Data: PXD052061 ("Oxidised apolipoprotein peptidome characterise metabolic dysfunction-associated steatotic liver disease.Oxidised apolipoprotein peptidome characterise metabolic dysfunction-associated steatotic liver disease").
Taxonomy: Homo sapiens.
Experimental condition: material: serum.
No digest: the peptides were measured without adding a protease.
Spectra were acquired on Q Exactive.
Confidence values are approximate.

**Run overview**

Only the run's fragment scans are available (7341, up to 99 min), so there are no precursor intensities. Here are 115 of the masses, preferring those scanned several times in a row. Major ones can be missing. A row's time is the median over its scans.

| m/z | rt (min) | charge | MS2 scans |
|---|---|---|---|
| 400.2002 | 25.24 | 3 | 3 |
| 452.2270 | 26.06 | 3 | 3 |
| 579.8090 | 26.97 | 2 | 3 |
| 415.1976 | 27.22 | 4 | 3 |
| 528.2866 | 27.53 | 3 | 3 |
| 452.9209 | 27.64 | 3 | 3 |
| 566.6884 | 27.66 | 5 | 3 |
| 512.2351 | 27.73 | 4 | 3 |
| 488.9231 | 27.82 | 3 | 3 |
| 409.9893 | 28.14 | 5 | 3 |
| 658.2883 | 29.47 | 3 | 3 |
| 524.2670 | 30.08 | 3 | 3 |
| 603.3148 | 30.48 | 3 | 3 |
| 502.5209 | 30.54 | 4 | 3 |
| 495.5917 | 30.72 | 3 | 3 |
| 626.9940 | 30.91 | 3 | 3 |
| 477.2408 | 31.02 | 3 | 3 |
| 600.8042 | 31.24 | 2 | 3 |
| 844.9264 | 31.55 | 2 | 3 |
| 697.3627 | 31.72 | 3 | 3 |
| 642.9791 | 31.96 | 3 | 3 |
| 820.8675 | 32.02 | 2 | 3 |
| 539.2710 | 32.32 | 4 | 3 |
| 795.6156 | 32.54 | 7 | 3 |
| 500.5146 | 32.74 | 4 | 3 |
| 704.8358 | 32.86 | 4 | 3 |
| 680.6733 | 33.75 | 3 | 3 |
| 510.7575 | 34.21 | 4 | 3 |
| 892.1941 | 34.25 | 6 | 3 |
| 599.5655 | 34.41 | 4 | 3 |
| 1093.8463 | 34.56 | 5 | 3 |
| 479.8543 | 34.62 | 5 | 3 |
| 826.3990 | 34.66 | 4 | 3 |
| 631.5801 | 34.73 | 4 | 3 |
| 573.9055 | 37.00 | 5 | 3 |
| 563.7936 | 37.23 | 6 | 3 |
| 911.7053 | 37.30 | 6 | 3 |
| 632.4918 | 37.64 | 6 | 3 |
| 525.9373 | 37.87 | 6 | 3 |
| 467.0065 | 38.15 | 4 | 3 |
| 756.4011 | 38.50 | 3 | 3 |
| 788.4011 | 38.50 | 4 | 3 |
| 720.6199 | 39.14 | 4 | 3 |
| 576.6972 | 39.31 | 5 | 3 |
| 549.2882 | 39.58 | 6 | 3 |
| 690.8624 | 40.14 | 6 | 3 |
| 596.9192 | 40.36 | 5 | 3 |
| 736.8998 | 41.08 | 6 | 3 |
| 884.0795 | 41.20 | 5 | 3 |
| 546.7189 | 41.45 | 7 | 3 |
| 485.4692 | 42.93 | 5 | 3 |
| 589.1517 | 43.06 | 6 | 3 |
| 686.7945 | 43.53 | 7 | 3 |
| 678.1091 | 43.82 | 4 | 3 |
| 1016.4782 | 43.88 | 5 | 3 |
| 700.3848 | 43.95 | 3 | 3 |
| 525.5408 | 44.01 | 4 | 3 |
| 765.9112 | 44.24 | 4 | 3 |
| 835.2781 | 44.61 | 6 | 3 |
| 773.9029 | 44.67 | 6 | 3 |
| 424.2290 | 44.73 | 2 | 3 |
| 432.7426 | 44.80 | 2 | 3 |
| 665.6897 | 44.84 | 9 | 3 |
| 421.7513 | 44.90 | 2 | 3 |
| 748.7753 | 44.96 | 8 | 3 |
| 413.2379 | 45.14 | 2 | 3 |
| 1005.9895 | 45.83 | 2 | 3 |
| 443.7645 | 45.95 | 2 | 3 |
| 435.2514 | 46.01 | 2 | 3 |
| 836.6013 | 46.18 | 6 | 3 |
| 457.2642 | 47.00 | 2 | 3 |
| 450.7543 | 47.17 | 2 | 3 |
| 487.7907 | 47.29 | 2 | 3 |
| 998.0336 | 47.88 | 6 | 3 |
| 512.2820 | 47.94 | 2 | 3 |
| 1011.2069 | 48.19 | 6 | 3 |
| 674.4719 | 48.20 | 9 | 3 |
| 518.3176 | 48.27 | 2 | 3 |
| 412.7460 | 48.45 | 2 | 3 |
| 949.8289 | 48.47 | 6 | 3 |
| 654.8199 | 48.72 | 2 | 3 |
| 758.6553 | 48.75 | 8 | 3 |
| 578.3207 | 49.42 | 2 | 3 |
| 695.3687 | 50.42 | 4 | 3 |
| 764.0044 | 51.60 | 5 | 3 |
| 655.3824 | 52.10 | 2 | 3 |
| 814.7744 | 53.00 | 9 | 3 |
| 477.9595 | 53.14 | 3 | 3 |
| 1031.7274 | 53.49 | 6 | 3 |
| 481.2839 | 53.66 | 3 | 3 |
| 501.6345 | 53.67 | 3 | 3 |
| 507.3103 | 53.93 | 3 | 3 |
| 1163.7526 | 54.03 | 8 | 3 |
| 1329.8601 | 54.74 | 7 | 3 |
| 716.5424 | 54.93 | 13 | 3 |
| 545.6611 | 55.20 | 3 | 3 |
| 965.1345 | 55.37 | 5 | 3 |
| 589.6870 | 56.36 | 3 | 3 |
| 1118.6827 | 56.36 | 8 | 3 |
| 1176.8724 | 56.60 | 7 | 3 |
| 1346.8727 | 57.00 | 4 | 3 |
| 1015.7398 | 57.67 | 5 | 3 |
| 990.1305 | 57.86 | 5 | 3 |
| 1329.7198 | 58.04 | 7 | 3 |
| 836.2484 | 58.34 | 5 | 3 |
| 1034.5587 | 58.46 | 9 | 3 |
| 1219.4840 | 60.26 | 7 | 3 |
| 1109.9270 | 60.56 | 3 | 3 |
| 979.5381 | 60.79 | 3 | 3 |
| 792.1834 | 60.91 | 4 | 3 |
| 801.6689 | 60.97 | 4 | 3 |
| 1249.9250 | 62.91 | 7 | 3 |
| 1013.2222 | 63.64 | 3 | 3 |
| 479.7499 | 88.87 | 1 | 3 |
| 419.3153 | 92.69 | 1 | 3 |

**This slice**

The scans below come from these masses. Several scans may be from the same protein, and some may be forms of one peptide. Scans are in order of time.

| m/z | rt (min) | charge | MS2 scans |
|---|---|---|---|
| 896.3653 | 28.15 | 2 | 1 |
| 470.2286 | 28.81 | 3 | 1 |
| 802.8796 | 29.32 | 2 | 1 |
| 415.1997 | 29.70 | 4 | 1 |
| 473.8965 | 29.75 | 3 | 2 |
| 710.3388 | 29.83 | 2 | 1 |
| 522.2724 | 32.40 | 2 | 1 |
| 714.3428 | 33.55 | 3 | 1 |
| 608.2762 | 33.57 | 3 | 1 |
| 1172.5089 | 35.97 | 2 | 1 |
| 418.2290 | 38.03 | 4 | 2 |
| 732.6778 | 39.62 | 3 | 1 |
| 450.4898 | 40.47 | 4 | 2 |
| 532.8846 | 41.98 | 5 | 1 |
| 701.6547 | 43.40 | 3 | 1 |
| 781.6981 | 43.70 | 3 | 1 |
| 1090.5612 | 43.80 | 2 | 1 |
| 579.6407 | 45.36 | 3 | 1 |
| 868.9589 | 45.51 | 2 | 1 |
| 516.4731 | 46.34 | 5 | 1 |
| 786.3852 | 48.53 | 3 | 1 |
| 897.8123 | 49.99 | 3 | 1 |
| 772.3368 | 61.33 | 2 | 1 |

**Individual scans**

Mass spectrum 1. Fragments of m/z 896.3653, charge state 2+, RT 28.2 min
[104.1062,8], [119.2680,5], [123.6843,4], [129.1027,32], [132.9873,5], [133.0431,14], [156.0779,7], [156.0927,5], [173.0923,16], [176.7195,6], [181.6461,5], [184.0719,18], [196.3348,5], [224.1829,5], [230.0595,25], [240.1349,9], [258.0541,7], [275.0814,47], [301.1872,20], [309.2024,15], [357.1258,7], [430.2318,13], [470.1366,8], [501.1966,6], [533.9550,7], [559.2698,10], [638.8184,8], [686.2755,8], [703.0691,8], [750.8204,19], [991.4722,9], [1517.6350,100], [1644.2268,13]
Assigned peaks:
  133.0431 a1
  173.0923 y2
  258.0541 b2-17
  275.0814 b2
  301.1872 y3
  430.2318 y4
  470.1366 b4-17
  501.1966 int(PDSNS)
  559.2698 y5
  750.8204 y14-17^2
  1517.6350 y14
Top candidate: C(cam)NPDSNSANC(cam)LEEKGP
Confidence: 0.90

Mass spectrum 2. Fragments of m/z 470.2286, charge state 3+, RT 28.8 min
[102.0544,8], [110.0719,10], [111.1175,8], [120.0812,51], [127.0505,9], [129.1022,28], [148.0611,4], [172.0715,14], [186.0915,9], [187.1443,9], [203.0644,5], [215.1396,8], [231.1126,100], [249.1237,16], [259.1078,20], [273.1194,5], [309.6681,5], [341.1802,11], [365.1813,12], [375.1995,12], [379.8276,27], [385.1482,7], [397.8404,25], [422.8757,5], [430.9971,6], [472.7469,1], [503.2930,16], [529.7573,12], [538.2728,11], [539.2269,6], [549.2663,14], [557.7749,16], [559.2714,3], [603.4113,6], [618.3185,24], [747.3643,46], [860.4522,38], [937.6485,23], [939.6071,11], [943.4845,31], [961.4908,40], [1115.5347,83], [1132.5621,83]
Assigned peaks:
  102.0544 a1
  120.0812 F immonium
  148.0611 y1
  172.0715 int(GN)
  187.1443 int(TL-28)
  215.1396 int(TL)
  249.1237 a2
  259.1078 b2-18
  273.1194 int(GNT)
  309.6681 y5^2
  365.1813 y6-18^2
  375.1995 y3
  472.7469 y8-17^2
  503.2930 y4
  529.7573 y9-17^2
  538.2728 y9^2
  557.7749 y10-18^2
  618.3185 y5
  747.3643 y6
  860.4522 y7
  943.4845 y8-18
  961.4908 y8
  1115.5347 y10-17
  1132.5621 y10
Top candidate: EFGNTLEDKARE
Confidence: 0.99

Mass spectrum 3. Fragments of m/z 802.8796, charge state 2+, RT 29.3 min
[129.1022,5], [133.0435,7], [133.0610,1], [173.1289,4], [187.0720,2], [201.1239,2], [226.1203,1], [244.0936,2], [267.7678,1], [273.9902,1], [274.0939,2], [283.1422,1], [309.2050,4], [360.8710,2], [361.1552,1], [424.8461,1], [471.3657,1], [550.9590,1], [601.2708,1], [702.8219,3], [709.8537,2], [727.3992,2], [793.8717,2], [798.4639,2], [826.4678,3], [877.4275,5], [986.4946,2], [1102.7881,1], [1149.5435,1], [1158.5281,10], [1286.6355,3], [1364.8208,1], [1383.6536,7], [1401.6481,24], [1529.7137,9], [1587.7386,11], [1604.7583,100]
Assigned peaks:
  133.0435 C(cam) immonium
  173.1289 a2
  187.0720 y2-17
  201.1239 b2
  361.1552 b3
  702.8219 y12^2
  727.3992 b6
  793.8717 p-18^2
  798.4639 a7
  826.4678 b7
  986.4946 b8
  1158.5281 b10
  1286.6355 b11
  1383.6536 b12-18
  1401.6481 b12
  1529.7137 b13
  1604.7583 p
Top candidate: SLC(cam)PRLVC(cam)GDKDQG
Confidence: 0.99

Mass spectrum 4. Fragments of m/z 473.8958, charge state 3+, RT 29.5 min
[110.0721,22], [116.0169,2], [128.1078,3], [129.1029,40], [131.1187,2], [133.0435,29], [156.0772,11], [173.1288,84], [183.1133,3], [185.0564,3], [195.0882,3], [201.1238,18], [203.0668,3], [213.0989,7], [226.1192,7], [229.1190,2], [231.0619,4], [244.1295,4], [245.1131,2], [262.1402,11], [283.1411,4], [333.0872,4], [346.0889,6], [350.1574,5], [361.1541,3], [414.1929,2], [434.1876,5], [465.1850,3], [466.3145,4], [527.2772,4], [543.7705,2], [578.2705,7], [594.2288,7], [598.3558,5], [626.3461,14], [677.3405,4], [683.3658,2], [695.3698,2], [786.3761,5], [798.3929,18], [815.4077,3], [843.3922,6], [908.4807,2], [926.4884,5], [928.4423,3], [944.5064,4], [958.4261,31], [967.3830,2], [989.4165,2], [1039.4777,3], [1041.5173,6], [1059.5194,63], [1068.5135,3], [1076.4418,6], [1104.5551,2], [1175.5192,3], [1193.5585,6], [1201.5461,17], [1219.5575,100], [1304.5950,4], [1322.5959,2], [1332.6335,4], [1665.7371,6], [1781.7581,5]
Assigned peaks:
  133.0435 C(cam) immonium
  173.1288 a2
  183.1133 b2-18
  201.1238 b2
  244.1295 y2-18
  245.1131 y2-17
  262.1402 y2
  333.0872 int(C(cam)GD)
  361.1541 b3
  414.1929 int(C(cam)PR)
  434.1876 y4
  466.3145 int(PRLV)
  527.2772 int(LC(cam)PR)
  626.3461 int(PRLVC(cam))
  683.3658 int(PRLVC(cam)G)
  1041.5173 y9-18
  1059.5194 y9
  1201.5461 y10-18
  1219.5575 y10
  1332.6335 y11
Top candidate: SLC(cam)PRLVC(cam)GDKD
Confidence: 0.98

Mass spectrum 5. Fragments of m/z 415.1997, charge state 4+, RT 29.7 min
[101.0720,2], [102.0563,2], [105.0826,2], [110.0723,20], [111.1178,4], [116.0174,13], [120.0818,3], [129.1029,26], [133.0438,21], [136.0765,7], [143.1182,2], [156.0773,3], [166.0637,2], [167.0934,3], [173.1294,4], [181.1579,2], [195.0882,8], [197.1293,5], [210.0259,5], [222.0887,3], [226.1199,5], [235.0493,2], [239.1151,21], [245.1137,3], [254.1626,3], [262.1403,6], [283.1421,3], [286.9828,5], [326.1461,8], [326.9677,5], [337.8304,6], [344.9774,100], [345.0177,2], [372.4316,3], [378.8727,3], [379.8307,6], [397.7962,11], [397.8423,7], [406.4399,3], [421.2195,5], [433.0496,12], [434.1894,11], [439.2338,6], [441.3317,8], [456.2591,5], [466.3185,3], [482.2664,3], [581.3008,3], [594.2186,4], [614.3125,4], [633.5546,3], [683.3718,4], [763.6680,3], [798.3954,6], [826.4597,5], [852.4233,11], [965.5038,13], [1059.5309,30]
Compared with scan 4, this peptide measures about 238.10 Da heavier. Recurring here: scan 4's y2, y4 and y9. Moved by the same mass: that scan's b2 to 439.2338 (b4 here).
Assigned peaks:
  110.0723 H immonium
  133.0438 C(cam) immonium
  239.1151 b2
  245.1137 y2-17
  262.1403 y2
  326.1461 b3
  421.2195 b4-18
  434.1894 y4
  439.2338 b4
  466.3185 int(PRLV)
  594.2186 y5
  683.3718 int(PRLVC(cam)G)
  852.4233 b7
  965.5038 b8
  1059.5309 y9
Top candidate: THSLC(cam)PRLVC(cam)GDKD
Confidence: 0.99

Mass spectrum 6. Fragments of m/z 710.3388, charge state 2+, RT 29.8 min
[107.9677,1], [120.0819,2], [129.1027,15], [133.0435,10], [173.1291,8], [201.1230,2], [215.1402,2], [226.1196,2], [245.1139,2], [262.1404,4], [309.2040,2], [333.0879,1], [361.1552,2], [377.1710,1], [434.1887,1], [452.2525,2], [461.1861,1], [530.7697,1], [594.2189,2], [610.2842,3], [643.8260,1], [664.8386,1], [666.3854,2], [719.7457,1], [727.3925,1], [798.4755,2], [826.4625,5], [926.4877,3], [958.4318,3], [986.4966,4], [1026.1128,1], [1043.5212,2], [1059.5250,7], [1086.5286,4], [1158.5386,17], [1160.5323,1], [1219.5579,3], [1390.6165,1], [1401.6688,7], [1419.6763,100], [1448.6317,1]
The same neutral mass as scan 4, at another charge and at about the same time. Shared peaks include scan 4's b2, b3, y2, y4, y9 and y10.
Assigned peaks:
  133.0435 C(cam) immonium
  173.1291 a2
  201.1230 b2
  245.1139 y2-17
  262.1404 y2
  333.0879 int(C(cam)GD)
  361.1552 b3
  377.1710 y3
  434.1887 y4
  461.1861 int(C(cam)GDK)
  594.2189 y5
  610.2842 y10^2
  643.8260 b11^2
  727.3925 b6
  826.4625 b7
  986.4966 b8
  1043.5212 b9
  1059.5250 y9
  1158.5386 b10
  1219.5579 y10
  1419.6763 p
Top candidate: SLC(cam)PRLVC(cam)GDKD
Confidence: 0.99

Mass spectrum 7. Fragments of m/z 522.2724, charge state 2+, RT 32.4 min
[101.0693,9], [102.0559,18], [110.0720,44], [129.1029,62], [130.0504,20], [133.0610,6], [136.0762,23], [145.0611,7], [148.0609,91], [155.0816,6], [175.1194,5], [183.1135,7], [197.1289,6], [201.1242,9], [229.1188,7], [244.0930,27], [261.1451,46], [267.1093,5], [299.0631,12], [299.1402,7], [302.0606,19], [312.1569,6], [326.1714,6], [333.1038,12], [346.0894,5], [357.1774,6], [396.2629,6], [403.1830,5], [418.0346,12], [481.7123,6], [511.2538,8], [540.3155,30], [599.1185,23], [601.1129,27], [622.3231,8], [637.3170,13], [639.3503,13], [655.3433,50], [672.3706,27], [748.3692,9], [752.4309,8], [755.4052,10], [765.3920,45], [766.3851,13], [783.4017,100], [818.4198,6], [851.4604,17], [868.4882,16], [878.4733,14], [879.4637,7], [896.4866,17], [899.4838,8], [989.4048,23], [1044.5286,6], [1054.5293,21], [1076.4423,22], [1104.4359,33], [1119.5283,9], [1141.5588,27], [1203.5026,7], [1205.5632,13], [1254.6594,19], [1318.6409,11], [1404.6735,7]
Assigned peaks:
  102.0559 E immonium
  130.0504 y1-18
  145.0611 b2
  148.0609 y1
  261.1451 y2
  326.1714 int(PLD)
  357.1774 int(LDQ)
  396.2629 int(KGPL)
  540.3155 b6
  655.3433 b7
  755.4052 a8
  765.3920 b8-18
  783.4017 b8
  868.4882 a9
  878.4733 b9-18
  879.4637 b9-17
  896.4866 b9
  899.4838 y8
Top candidate: GSKGPLDQLE
Confidence: 0.90

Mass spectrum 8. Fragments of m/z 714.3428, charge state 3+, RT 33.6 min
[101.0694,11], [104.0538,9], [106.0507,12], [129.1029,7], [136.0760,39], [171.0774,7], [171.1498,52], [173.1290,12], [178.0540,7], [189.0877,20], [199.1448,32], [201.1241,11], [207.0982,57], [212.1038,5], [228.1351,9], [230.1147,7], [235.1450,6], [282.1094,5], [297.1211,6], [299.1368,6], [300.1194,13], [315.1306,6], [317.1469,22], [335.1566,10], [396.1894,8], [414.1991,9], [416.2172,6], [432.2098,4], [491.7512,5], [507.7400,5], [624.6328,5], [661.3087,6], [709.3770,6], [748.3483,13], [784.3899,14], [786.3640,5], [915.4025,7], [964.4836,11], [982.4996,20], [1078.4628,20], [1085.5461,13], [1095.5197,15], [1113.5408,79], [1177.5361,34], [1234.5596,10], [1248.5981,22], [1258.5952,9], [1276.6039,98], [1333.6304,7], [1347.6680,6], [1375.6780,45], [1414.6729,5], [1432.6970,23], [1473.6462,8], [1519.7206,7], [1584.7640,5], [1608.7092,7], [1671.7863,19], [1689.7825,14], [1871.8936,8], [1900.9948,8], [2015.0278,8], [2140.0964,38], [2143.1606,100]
Assigned peaks:
  104.0538 M immonium
  106.0507 y1
  136.0760 Y immonium
  171.1498 a2
  189.0877 y2-18
  199.1448 b2
  207.0982 y2
  212.1038 int(QT-18)
  228.1351 int(VQ)
  230.1147 int(QT)
  317.1469 y3-18
  335.1566 y3
  416.2172 y4-18
  491.7512 b9^2
  748.3483 y8-18
  784.3899 b7
  964.4836 b9-18
  982.4996 b9
  1085.5461 a10
  1095.5197 b10-18
  1113.5408 b10
  1258.5952 b11-18
  1276.6039 b11
  1375.6780 b12
  1414.6729 b13-18
  1432.6970 b13
  1519.7206 b14
  1689.7825 b16-18
Top candidate: VVEGNREPTMYVGSTSVQTS
Confidence: 0.99

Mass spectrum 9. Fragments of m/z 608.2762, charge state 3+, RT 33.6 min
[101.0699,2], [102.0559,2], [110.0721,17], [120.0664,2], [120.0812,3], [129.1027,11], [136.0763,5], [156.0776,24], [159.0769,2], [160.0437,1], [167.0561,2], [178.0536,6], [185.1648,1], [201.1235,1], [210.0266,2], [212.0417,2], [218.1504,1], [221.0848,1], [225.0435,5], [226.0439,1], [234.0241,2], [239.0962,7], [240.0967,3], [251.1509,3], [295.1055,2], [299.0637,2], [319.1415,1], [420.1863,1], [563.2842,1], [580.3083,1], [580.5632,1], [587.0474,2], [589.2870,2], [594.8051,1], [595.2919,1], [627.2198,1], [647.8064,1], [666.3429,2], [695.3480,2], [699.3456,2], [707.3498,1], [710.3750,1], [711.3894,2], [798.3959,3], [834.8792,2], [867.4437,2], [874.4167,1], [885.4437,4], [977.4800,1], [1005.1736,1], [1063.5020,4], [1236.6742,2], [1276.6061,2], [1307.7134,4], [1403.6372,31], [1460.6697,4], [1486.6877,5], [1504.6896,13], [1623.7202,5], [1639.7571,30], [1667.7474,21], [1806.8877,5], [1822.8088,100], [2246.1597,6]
Assigned peaks:
  101.0699 Q immonium
  102.0559 E immonium
  110.0721 H immonium
  120.0812 F immonium
  136.0763 Y immonium
  156.0776 y1
  319.1415 y2
  420.1863 y3
  1063.5020 b8
  1403.6372 b11
  1486.6877 b12-18
  1504.6896 b12
  1639.7571 a13
  1667.7474 b13
Top candidate: (pyro)-QDRFFTREPQDTYH
Confidence: 0.90

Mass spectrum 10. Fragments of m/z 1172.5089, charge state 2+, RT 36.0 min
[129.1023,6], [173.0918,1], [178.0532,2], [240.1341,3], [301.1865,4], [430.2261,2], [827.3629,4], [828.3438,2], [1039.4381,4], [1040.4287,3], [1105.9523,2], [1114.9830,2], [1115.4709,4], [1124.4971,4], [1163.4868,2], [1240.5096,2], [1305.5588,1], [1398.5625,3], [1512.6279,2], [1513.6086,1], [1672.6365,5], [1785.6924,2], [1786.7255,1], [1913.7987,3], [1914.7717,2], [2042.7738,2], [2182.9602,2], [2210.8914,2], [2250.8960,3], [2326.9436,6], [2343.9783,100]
Relative to scan 1, this peptide measures about 552.29 Da heavier. Recurring here: that scan's y2, y3 and y4. Shifted by that mass: scan 1's b2 to 827.3629 (b6 here).
Assigned peaks:
  173.0918 y2
  301.1865 y3
  430.2261 y4
  827.3629 b6
  1039.4381 b8
  1105.9523 b19-18^2
  1114.9830 b19^2
  1163.4868 p-18^2
  1240.5096 b10
  1305.5588 y12
  1398.5625 b12
  1512.6279 b13
  1672.6365 b14
  1914.7717 b16
  2210.8914 b19-18
Top candidate: (pyro)-QWVRC(cam)NPDSNSANC(cam)LEEKGP
Confidence: 0.99

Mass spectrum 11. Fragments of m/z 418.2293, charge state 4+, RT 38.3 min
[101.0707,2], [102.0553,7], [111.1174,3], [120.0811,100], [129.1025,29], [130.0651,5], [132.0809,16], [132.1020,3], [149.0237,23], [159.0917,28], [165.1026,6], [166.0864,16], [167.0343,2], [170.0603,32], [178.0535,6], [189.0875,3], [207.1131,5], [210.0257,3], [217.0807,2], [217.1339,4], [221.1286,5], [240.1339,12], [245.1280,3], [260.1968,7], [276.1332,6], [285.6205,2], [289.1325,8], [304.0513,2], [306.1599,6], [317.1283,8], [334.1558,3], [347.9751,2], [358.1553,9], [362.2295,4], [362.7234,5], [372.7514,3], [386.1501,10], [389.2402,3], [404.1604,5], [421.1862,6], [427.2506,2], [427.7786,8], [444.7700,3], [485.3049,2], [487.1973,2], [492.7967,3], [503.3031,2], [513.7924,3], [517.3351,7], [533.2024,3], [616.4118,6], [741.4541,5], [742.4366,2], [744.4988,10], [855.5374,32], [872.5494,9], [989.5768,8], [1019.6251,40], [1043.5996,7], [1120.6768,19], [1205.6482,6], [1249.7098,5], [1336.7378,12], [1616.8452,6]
Assigned peaks:
  101.0707 Q immonium
  102.0553 E immonium
  120.0811 F immonium
  132.1020 y1
  159.0917 W immonium
  189.0875 int(SE-28)
  217.0807 int(SE)
  260.1968 y2
  276.1332 int(FQ)
  306.1599 a2
  334.1558 b2
  372.7514 y6^2
  389.2402 y3
  421.1862 b3
  427.7786 y7-18^2
  485.3049 int(KVKE)
  517.3351 y4
  616.4118 y5
  744.4988 y6
  855.5374 y7-17
  872.5494 y7
  1019.6251 y8
  1120.6768 y9
  1249.7098 y10
  1336.7378 y11
Top candidate: WFSETFQKVKEKL
Confidence: 0.99

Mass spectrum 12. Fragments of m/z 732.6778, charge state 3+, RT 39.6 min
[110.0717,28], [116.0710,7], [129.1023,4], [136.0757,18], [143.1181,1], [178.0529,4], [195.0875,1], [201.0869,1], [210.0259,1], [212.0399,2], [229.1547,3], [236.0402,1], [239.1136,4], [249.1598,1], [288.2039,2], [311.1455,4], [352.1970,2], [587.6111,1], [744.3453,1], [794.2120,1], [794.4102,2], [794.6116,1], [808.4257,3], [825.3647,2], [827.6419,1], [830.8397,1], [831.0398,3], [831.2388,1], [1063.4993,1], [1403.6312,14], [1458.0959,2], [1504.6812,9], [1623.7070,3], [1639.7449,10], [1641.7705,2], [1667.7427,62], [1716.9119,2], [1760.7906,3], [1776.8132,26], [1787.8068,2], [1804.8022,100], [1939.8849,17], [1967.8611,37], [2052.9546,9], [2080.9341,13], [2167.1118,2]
Against scan 9, this peptide measures about 373.20 Da heavier. Recurring here: that scan's b8, b11, b12 and b13.
Assigned peaks:
  110.0717 H immonium
  116.0710 y1
  136.0757 Y immonium
  229.1547 y2
  825.3647 b13-18^2
  1063.4993 b8
  1403.6312 b11
  1504.6812 b12
  1639.7449 a13
  1667.7427 b13
  1776.8132 a14
  1804.8022 b14
  1967.8611 b15
  2052.9546 a16
  2080.9341 b16
Top candidate: (pyro)-QDRFFTREPQDTYHYLP
Confidence: 0.90

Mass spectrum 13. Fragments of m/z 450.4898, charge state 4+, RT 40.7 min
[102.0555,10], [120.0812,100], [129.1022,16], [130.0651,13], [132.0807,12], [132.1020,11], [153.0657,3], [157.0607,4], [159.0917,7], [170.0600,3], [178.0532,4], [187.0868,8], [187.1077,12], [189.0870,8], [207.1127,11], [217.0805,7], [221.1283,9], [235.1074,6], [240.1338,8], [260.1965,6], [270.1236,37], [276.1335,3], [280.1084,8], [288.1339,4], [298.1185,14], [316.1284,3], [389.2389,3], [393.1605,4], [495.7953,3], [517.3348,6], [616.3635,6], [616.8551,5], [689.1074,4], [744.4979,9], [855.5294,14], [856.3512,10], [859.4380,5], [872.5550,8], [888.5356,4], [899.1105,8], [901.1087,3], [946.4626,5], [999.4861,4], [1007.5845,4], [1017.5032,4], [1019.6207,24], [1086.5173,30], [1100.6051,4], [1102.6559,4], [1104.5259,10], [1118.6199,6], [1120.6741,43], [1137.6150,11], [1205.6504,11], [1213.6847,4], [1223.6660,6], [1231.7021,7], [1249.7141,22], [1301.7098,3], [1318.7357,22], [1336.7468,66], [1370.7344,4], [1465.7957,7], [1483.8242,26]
Compared with scan 11, this peptide measures about 129.04 Da heavier. Recurring here: that scan's y3, y4, y6, y7, y8, y9, y10 and y11.
Assigned peaks:
  102.0555 a1
  120.0812 F immonium
  132.1020 y1
  159.0917 W immonium
  189.0870 int(SE-28)
  207.1127 int(FS-28)
  217.0805 int(SE)
  235.1074 int(FS)
  260.1965 y2
  276.1335 int(FQ)
  288.1339 a2
  298.1185 b2-18
  316.1284 b2
  389.2389 y3
  517.3348 y4
  744.4979 y6
  855.5294 y7-17
  872.5550 y7
  1019.6207 y8
  1102.6559 y9-18
  1120.6741 y9
  1231.7021 y10-18
  1249.7141 y10
  1318.7357 y11-18
  1336.7468 y11
  1465.7957 y12-18
  1483.8242 y12
Top candidate: EWFSETFQKVKEKL
Confidence: 0.99

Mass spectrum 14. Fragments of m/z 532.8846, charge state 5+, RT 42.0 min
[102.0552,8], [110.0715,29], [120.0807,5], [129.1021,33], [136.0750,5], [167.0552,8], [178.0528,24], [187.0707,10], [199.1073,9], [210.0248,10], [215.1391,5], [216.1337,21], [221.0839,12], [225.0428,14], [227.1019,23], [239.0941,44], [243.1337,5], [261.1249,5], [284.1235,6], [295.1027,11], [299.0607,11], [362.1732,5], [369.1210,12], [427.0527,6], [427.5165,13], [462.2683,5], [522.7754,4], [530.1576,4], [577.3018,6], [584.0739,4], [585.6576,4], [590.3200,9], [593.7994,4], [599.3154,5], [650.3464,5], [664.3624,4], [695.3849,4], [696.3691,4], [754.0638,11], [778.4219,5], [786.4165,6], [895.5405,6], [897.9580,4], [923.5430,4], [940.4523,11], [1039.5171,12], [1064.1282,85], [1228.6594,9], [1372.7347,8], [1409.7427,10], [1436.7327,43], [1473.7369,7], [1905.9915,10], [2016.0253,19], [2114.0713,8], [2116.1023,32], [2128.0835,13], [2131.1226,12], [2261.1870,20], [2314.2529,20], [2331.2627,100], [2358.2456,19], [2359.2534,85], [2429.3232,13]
Assigned peaks:
  102.0552 E immonium
  110.0715 H immonium
  120.0807 F immonium
  187.0707 y2-18
  199.1073 b2-17
  216.1337 b2
  284.1235 y3-18
  362.1732 int(M(ox)LT)
  577.3018 b5
  593.7994 b10^2
  650.3464 b11^2
  754.0638 b19^3
  940.4523 b8
  1039.5171 b9
  1228.6594 b21^2
  1372.7347 b12-64
  1436.7327 b12
  2131.1226 b18
  2331.2627 a20
  2359.2534 b20
Top candidate: SKM(ox)LTPEHVFIHPGWKLLEVPEG
Confidence: 0.99

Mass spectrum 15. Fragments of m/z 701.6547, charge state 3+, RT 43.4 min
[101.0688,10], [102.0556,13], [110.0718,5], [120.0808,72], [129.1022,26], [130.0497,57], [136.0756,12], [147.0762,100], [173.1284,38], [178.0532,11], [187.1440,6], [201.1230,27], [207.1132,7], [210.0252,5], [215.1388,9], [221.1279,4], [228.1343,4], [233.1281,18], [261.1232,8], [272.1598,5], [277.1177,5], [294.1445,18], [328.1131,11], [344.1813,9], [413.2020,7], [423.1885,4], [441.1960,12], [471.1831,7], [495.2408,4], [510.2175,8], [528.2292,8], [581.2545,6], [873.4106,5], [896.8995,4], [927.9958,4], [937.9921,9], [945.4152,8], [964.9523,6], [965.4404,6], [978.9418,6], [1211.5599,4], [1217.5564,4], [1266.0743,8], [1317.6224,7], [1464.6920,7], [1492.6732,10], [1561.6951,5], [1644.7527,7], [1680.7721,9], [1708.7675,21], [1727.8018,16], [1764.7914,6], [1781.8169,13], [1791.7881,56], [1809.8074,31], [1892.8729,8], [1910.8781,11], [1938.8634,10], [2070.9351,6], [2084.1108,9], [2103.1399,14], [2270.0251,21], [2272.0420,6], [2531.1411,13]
Assigned peaks:
  102.0556 E immonium
  120.0808 F immonium
  130.0497 y1-17
  147.0762 y1
  173.1284 int(LS-28)
  201.1230 int(LS)
  272.1598 int(LSA)
  277.1177 y2-17
  294.1445 y2
  328.1131 b3
  413.2020 a4
  423.1885 b4-18
  441.1960 b4
  510.2175 b5-18
  528.2292 b5
  581.2545 b6-18
  896.8995 b15-17^2
  978.9418 b16^2
  1464.6920 a12
  1492.6732 b12
  1561.6951 b13-18
  1644.7527 y13-18
  1680.7721 a14
  1708.7675 b14
  1781.8169 a15
  1791.7881 b15-18
  1809.8074 b15
  1892.8729 b16-64
  1938.8634 b16-18
Top candidate: (pyro)-QSELSAKM(ox)REWFSETFQ
Confidence: 0.90

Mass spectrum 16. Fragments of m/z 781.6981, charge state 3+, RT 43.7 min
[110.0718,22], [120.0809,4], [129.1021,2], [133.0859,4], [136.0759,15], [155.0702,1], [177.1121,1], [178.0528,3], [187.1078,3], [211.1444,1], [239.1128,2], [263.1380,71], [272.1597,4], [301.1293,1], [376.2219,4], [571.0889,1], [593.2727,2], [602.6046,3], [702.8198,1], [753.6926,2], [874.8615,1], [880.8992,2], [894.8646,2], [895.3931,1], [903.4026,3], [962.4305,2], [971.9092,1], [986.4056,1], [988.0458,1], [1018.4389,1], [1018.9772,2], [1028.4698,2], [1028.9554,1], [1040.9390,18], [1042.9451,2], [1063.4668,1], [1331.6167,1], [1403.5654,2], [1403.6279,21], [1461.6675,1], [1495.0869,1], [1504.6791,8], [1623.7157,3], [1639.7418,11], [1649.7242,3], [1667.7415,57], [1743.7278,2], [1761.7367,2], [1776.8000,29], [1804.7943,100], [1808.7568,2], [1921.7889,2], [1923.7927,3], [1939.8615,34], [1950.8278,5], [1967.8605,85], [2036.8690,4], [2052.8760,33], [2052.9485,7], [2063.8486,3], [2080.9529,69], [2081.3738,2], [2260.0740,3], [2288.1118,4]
Relative to scan 12, the neutral mass is about 147.06 Da heavier. Recurring here: scan 12's b11, b12, b13, b14, b15 and b16. Shifted by that mass: that scan's y1 to 263.1380 (y2 here), y2 to 376.2219 (y3 here).
Assigned peaks:
  110.0718 H immonium
  120.0809 F immonium
  136.0759 Y immonium
  211.1444 int(LP)
  263.1380 y2
  301.1293 int(YH)
  376.2219 y3
  1403.6279 b11
  1504.6791 b12
  1639.7418 a13
  1649.7242 b13-18
  1667.7415 b13
  1776.8000 a14
  1804.7943 b14
  1939.8615 a15
  1950.8278 b15-17
  1967.8605 b15
  2052.9485 a16
  2080.9529 b16
Top candidate: (pyro)-QDRFFTREPQDTYHYLPF
Confidence: 0.90

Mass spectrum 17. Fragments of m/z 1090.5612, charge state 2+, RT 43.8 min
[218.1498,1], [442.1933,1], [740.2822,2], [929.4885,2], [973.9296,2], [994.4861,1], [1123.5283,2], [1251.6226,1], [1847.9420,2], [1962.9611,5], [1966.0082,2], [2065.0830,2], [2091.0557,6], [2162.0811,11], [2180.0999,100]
Assigned peaks:
  218.1498 y2
  442.1933 b5-18
  929.4885 b9
  994.4861 y9
  1123.5283 y10
  1251.6226 y11
  1847.9420 b17
  1962.9611 b18
  1966.0082 y18
  2065.0830 y19
  2091.0557 b19
  2180.0999 p
Top candidate: DVSSALDKLKEFGNTLEDKA
Confidence: 0.90

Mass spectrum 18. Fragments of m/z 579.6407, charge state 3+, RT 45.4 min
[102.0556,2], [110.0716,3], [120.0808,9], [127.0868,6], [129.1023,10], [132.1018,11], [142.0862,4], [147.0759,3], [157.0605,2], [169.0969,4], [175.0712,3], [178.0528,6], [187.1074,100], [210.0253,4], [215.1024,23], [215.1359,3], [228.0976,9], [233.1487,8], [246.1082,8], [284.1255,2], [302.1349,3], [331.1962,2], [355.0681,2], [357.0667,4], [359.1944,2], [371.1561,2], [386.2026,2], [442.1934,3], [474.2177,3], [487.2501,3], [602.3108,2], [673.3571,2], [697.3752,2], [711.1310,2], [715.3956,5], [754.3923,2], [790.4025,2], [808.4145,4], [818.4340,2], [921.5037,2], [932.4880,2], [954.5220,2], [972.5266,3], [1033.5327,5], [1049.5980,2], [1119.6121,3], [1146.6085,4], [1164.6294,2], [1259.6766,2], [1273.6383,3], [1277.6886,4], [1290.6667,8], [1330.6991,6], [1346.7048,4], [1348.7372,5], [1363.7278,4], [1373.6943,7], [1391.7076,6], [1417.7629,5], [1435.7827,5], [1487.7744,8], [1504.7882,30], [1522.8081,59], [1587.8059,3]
Assigned peaks:
  102.0556 E immonium
  120.0808 F immonium
  132.1018 y1
  147.0759 int(SS-28)
  157.0605 int(SS-18)
  175.0712 int(SS)
  187.1074 a2
  215.1024 b2
  215.1359 y2-18
  228.0976 int(SSA-18)
  233.1487 y2
  246.1082 int(SSA)
  284.1255 b3-18
  302.1349 b3
  359.1944 int(SSAL)
  371.1561 b4-18
  386.2026 y4-18
  442.1934 b5-18
  790.4025 y7-18
  808.4145 y7
  921.5037 y8
  1049.5980 y9
  1146.6085 y10-18
  1164.6294 y10
  1259.6766 y11-18
  1277.6886 y11
  1348.7372 y12
  1373.6943 b13-17
  1417.7629 y13-18
  1435.7827 y13
  1504.7882 b14
  1522.8081 y14
  1587.8059 b15-18
Top candidate: DVSSALDKLKEFGNTL
Confidence: 0.99

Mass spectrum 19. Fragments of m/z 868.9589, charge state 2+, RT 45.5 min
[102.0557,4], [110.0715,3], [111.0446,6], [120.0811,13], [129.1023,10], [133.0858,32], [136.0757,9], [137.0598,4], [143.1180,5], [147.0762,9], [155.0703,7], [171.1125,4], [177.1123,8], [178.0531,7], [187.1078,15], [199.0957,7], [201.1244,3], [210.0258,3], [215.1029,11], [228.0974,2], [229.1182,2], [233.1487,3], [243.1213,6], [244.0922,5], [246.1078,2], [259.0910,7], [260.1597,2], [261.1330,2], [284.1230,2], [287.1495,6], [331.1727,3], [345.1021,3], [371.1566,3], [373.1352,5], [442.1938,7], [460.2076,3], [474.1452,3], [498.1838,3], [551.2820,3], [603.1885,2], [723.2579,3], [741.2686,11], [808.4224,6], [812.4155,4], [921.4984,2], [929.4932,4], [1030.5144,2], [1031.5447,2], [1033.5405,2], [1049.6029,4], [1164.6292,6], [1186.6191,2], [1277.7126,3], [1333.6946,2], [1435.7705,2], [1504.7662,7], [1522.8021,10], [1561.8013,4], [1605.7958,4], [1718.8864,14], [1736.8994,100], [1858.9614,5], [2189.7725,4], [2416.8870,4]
Same neutral mass as scan 18, in a different charge state and at about the same time. Recurring here: scan 18's y2, y7, y8, y9, y10, y11, y13 and y14.
Assigned peaks:
  102.0557 E immonium
  120.0811 F immonium
  187.1078 a2
  215.1029 b2
  228.0974 int(SSA-18)
  233.1487 y2
  246.1078 int(SSA)
  284.1230 b3-18
  371.1566 b4-18
  442.1938 b5-18
  460.2076 b5
  551.2820 y5
  808.4224 y7
  921.4984 y8
  929.4932 b9
  1049.6029 y9
  1164.6292 y10
  1186.6191 b11
  1277.7126 y11
  1333.6946 b12
  1435.7705 y13
  1504.7662 b14
  1522.8021 y14
  1605.7958 b15
  1736.8994 p
Top candidate: DVSSALDKLKEFGNTL
Confidence: 0.99

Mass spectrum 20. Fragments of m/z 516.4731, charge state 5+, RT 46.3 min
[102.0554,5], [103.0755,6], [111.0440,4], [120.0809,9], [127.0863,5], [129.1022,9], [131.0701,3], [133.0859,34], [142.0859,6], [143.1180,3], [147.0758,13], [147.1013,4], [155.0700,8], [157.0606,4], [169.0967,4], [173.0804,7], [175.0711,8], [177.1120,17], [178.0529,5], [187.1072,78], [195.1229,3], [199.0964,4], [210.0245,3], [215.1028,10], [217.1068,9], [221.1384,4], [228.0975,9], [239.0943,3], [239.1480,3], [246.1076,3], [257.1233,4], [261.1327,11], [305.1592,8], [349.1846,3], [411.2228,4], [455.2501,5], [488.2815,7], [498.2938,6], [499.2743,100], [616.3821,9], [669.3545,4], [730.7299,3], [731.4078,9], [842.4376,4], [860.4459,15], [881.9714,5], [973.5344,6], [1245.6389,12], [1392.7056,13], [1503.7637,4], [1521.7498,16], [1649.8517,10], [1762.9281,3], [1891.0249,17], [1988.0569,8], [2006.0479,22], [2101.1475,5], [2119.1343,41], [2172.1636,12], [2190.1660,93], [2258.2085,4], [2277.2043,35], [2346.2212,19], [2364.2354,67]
Compared with scan 17, this peptide measures about 398.22 Da heavier. Moved by the same mass: that scan's y2 to 616.3821 (y5 here), y9 to 1392.7056 (y12 here), y10 to 1521.7498 (y13 here), y11 to 1649.8517 (y14 here), y18 to 2364.2354 (y21 here).
Assigned peaks:
  102.0554 E immonium
  120.0809 F immonium
  147.0758 int(SS-28)
  157.0606 int(SS-18)
  175.0711 int(SS)
  187.1072 a2
  215.1028 b2
  228.0975 int(SSA-18)
  246.1076 int(SSA)
  488.2815 y4
  616.3821 y5
  669.3545 y17^3
  730.7299 y19^3
  731.4078 y6
  842.4376 y7-18
  860.4459 y7
  881.9714 y15^2
  973.5344 y8
  1245.6389 y11
  1392.7056 y12
  1521.7498 y13
  1649.8517 y14
  1762.9281 y15
  1891.0249 y16
  1988.0569 y17-18
  2006.0479 y17
  2119.1343 y18
  2172.1636 y19-18
  2190.1660 y19
  2277.2043 y20
  2346.2212 y21-18
  2364.2354 y21
Top candidate: DVSSALDKLKEFGNTLEDKAREL
Confidence: 0.99

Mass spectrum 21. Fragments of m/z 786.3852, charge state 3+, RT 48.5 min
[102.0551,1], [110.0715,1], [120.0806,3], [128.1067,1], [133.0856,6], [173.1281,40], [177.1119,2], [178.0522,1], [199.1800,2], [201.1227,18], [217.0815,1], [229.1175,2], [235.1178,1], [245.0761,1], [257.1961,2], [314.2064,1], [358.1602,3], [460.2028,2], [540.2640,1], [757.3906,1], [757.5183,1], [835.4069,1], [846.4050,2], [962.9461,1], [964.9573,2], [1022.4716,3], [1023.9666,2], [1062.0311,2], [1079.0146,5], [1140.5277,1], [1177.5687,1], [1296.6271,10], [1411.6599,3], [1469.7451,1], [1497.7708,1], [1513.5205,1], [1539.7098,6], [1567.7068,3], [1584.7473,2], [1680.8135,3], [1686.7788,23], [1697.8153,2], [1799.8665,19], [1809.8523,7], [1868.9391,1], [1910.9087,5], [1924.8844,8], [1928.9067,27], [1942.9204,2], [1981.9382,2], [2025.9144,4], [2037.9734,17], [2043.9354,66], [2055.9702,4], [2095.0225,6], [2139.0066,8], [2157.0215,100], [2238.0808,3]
Assigned peaks:
  102.0551 y1-18
  120.0806 F immonium
  173.1281 a2
  201.1227 b2
  217.0815 y2-18
  229.1175 int(ID)
  245.0761 int(DE)
  314.2064 b3
  358.1602 int(IDE)
  460.2028 y4
  540.2640 b5-18
  964.9573 y15^2
  1022.4716 y16^2
  1062.0311 b17^2
  1079.0146 y17^2
  1140.5277 y9
  1296.6271 y10
  1411.6599 y11
  1539.7098 y12
  1686.7788 y13
  1799.8665 y14
  1910.9087 y15-18
  1928.9067 y15
  2025.9144 y16-18
  2043.9354 y16
  2139.0066 y17-18
  2157.0215 y17
  2238.0808 b18
Top candidate: SIIDELFQDRFFTREPQDT
Confidence: 0.99

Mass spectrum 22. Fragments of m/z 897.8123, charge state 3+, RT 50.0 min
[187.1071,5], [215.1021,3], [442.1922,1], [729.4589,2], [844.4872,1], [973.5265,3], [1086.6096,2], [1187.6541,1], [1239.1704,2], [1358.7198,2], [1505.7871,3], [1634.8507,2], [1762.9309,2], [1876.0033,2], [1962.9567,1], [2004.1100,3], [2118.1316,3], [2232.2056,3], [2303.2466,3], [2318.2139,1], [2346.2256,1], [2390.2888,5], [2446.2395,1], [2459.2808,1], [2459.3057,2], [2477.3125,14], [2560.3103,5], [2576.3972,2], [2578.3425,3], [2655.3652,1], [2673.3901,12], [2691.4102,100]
Relative to scan 20, this peptide measures about 113.09 Da heavier. Recurring here: that scan's b2. Shifted by that mass: that scan's y5 to 729.4589 (y6 here), y6 to 844.4872 (y7 here), y7 to 973.5265 (y8 here), y8 to 1086.6096 (y9 here), y11 to 1358.7198 (y12 here).
Assigned peaks:
  187.1071 a2
  215.1021 b2
  442.1922 b5-18
  729.4589 y6
  844.4872 y7
  973.5265 y8
  1086.6096 y9
  1187.6541 y10
  1239.1704 y22^2
  1358.7198 y12
  1505.7871 y13
  1634.8507 y14
  1762.9309 y15
  1876.0033 y16
  1962.9567 b18
  2004.1100 y17
  2232.2056 y19
  2303.2466 y20
  2318.2139 b21
  2390.2888 y21
  2459.3057 y22-18
  2477.3125 y22
  2560.3103 b23
  2576.3972 y23
  2691.4102 p
Top candidate: DVSSALDKLKEFGNTLEDKARELI
Confidence: 0.99

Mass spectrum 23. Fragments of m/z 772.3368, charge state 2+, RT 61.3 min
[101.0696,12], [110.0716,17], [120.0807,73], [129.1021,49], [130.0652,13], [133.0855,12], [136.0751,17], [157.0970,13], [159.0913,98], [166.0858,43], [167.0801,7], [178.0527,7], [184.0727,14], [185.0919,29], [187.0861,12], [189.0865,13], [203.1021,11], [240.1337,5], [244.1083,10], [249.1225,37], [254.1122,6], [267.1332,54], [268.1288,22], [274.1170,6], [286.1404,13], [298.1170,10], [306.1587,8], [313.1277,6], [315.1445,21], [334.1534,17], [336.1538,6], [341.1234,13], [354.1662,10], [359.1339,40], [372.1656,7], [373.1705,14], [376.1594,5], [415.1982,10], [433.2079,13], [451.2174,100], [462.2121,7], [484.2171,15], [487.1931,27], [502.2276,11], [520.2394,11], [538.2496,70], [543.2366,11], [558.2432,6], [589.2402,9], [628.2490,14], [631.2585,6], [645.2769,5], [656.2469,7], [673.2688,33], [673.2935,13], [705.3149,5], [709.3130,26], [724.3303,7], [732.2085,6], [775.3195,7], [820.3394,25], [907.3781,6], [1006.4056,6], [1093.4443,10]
Assigned peaks:
  101.0696 Q immonium
  120.0807 F immonium
  157.0970 int(SP-28)
  159.0913 W immonium
  166.0858 y1
  167.0801 int(SP-18)
  185.0919 int(SP)
  189.0865 int(ST)
  244.1083 int(GW)
  249.1225 y2-18
  267.1332 y2
  268.1288 int(PST-18)
  274.1170 int(WS)
  286.1404 int(PST)
  306.1587 int(WF-28)
  315.1445 int(WQ)
  334.1534 int(WF)
  336.1538 y3-18
  341.1234 b3-18
  354.1662 y3
  359.1339 b3
  372.1656 int(GWQ)
  373.1705 int(SPST)
  433.2079 y4-18
  451.2174 y4
  462.2121 int(QWF)
  487.1931 b4
  520.2394 y5-18
  538.2496 y5
  558.2432 int(GWQW)
  645.2769 a5
  656.2469 b5-17
  673.2688 b5
  724.3303 y6
  820.3394 b6
  1093.4443 b8
Top candidate: DGWQWFWSPSTF
Confidence: 0.99

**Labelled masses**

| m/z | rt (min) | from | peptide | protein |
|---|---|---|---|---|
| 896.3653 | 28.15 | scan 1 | C(cam)NPDSNSANC(cam)LEEKGP | SRGN |
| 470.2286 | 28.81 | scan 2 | EFGNTLEDKARE | APOC1 |
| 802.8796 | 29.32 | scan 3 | SLC(cam)PRLVC(cam)GDKDQG | APOC4 |
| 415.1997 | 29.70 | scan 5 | THSLC(cam)PRLVC(cam)GDKD | APOC4 |
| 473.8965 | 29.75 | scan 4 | SLC(cam)PRLVC(cam)GDKD | APOC4 |
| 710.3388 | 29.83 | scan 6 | SLC(cam)PRLVC(cam)GDKD | APOC4 |
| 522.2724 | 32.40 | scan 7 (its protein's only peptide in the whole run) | GSKGPLDQLE | SERPIND1 (rests on one peptide) |
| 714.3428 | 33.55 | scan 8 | VVEGNREPTMYVGSTSVQTS | C1S |
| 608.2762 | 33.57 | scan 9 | (pyro)-QDRFFTREPQDTYH | CLU |
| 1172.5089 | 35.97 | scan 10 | (pyro)-QWVRC(cam)NPDSNSANC(cam)LEEKGP | SRGN |
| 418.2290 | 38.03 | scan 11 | WFSETFQKVKEKL | APOC1 |
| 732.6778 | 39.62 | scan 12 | (pyro)-QDRFFTREPQDTYHYLP | CLU |
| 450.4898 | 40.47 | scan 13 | EWFSETFQKVKEKL | APOC1 |
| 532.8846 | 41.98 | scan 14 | SKM(ox)LTPEHVFIHPGWKLLEVPEG | C1S |
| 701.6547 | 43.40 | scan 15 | (pyro)-QSELSAKM(ox)REWFSETFQ | APOC1 |
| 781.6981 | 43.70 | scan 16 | (pyro)-QDRFFTREPQDTYHYLPF | CLU |
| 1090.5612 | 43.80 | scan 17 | DVSSALDKLKEFGNTLEDKA | APOC1 |
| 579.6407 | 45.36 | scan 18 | DVSSALDKLKEFGNTL | APOC1 |
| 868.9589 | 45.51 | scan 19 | DVSSALDKLKEFGNTL | APOC1 |
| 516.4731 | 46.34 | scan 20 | DVSSALDKLKEFGNTLEDKAREL | APOC1 |
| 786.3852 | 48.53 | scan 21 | SIIDELFQDRFFTREPQDT | CLU |
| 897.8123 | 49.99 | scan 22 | DVSSALDKLKEFGNTLEDKARELI | APOC1 |
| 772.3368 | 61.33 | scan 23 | DGWQWFWSPSTF | APOC4 |

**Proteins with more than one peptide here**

- Scans 1 and 10: 2 peptides of Serglycin (SRGN, P10124). These scans cover residues 36-55 of its 158 residues.
- Scans 2, 11, 13, 15, 17, 18, 19, 20 and 22: 8 peptides of Apolipoprotein C-I (APOC1, P02654). These scans cover residues 29-52 and 57-79 of its 83 residues.
- Scans 3, 4, 5, 6 and 23: 4 peptides of Apolipoprotein C-IV (APOC4, P55056). These scans cover residues 67-78 and 112-127 of its 127 residues.
- Scans 8 and 14: 2 peptides of Complement C1s subcomponent (C1S, P09871). These scans cover residues 476-495 and 500-522 of its 688 residues.
- Scans 9, 12, 16 and 21: 4 peptides of Clusterin (CLU, P10909). These scans cover residues 185-209 of its 449 residues.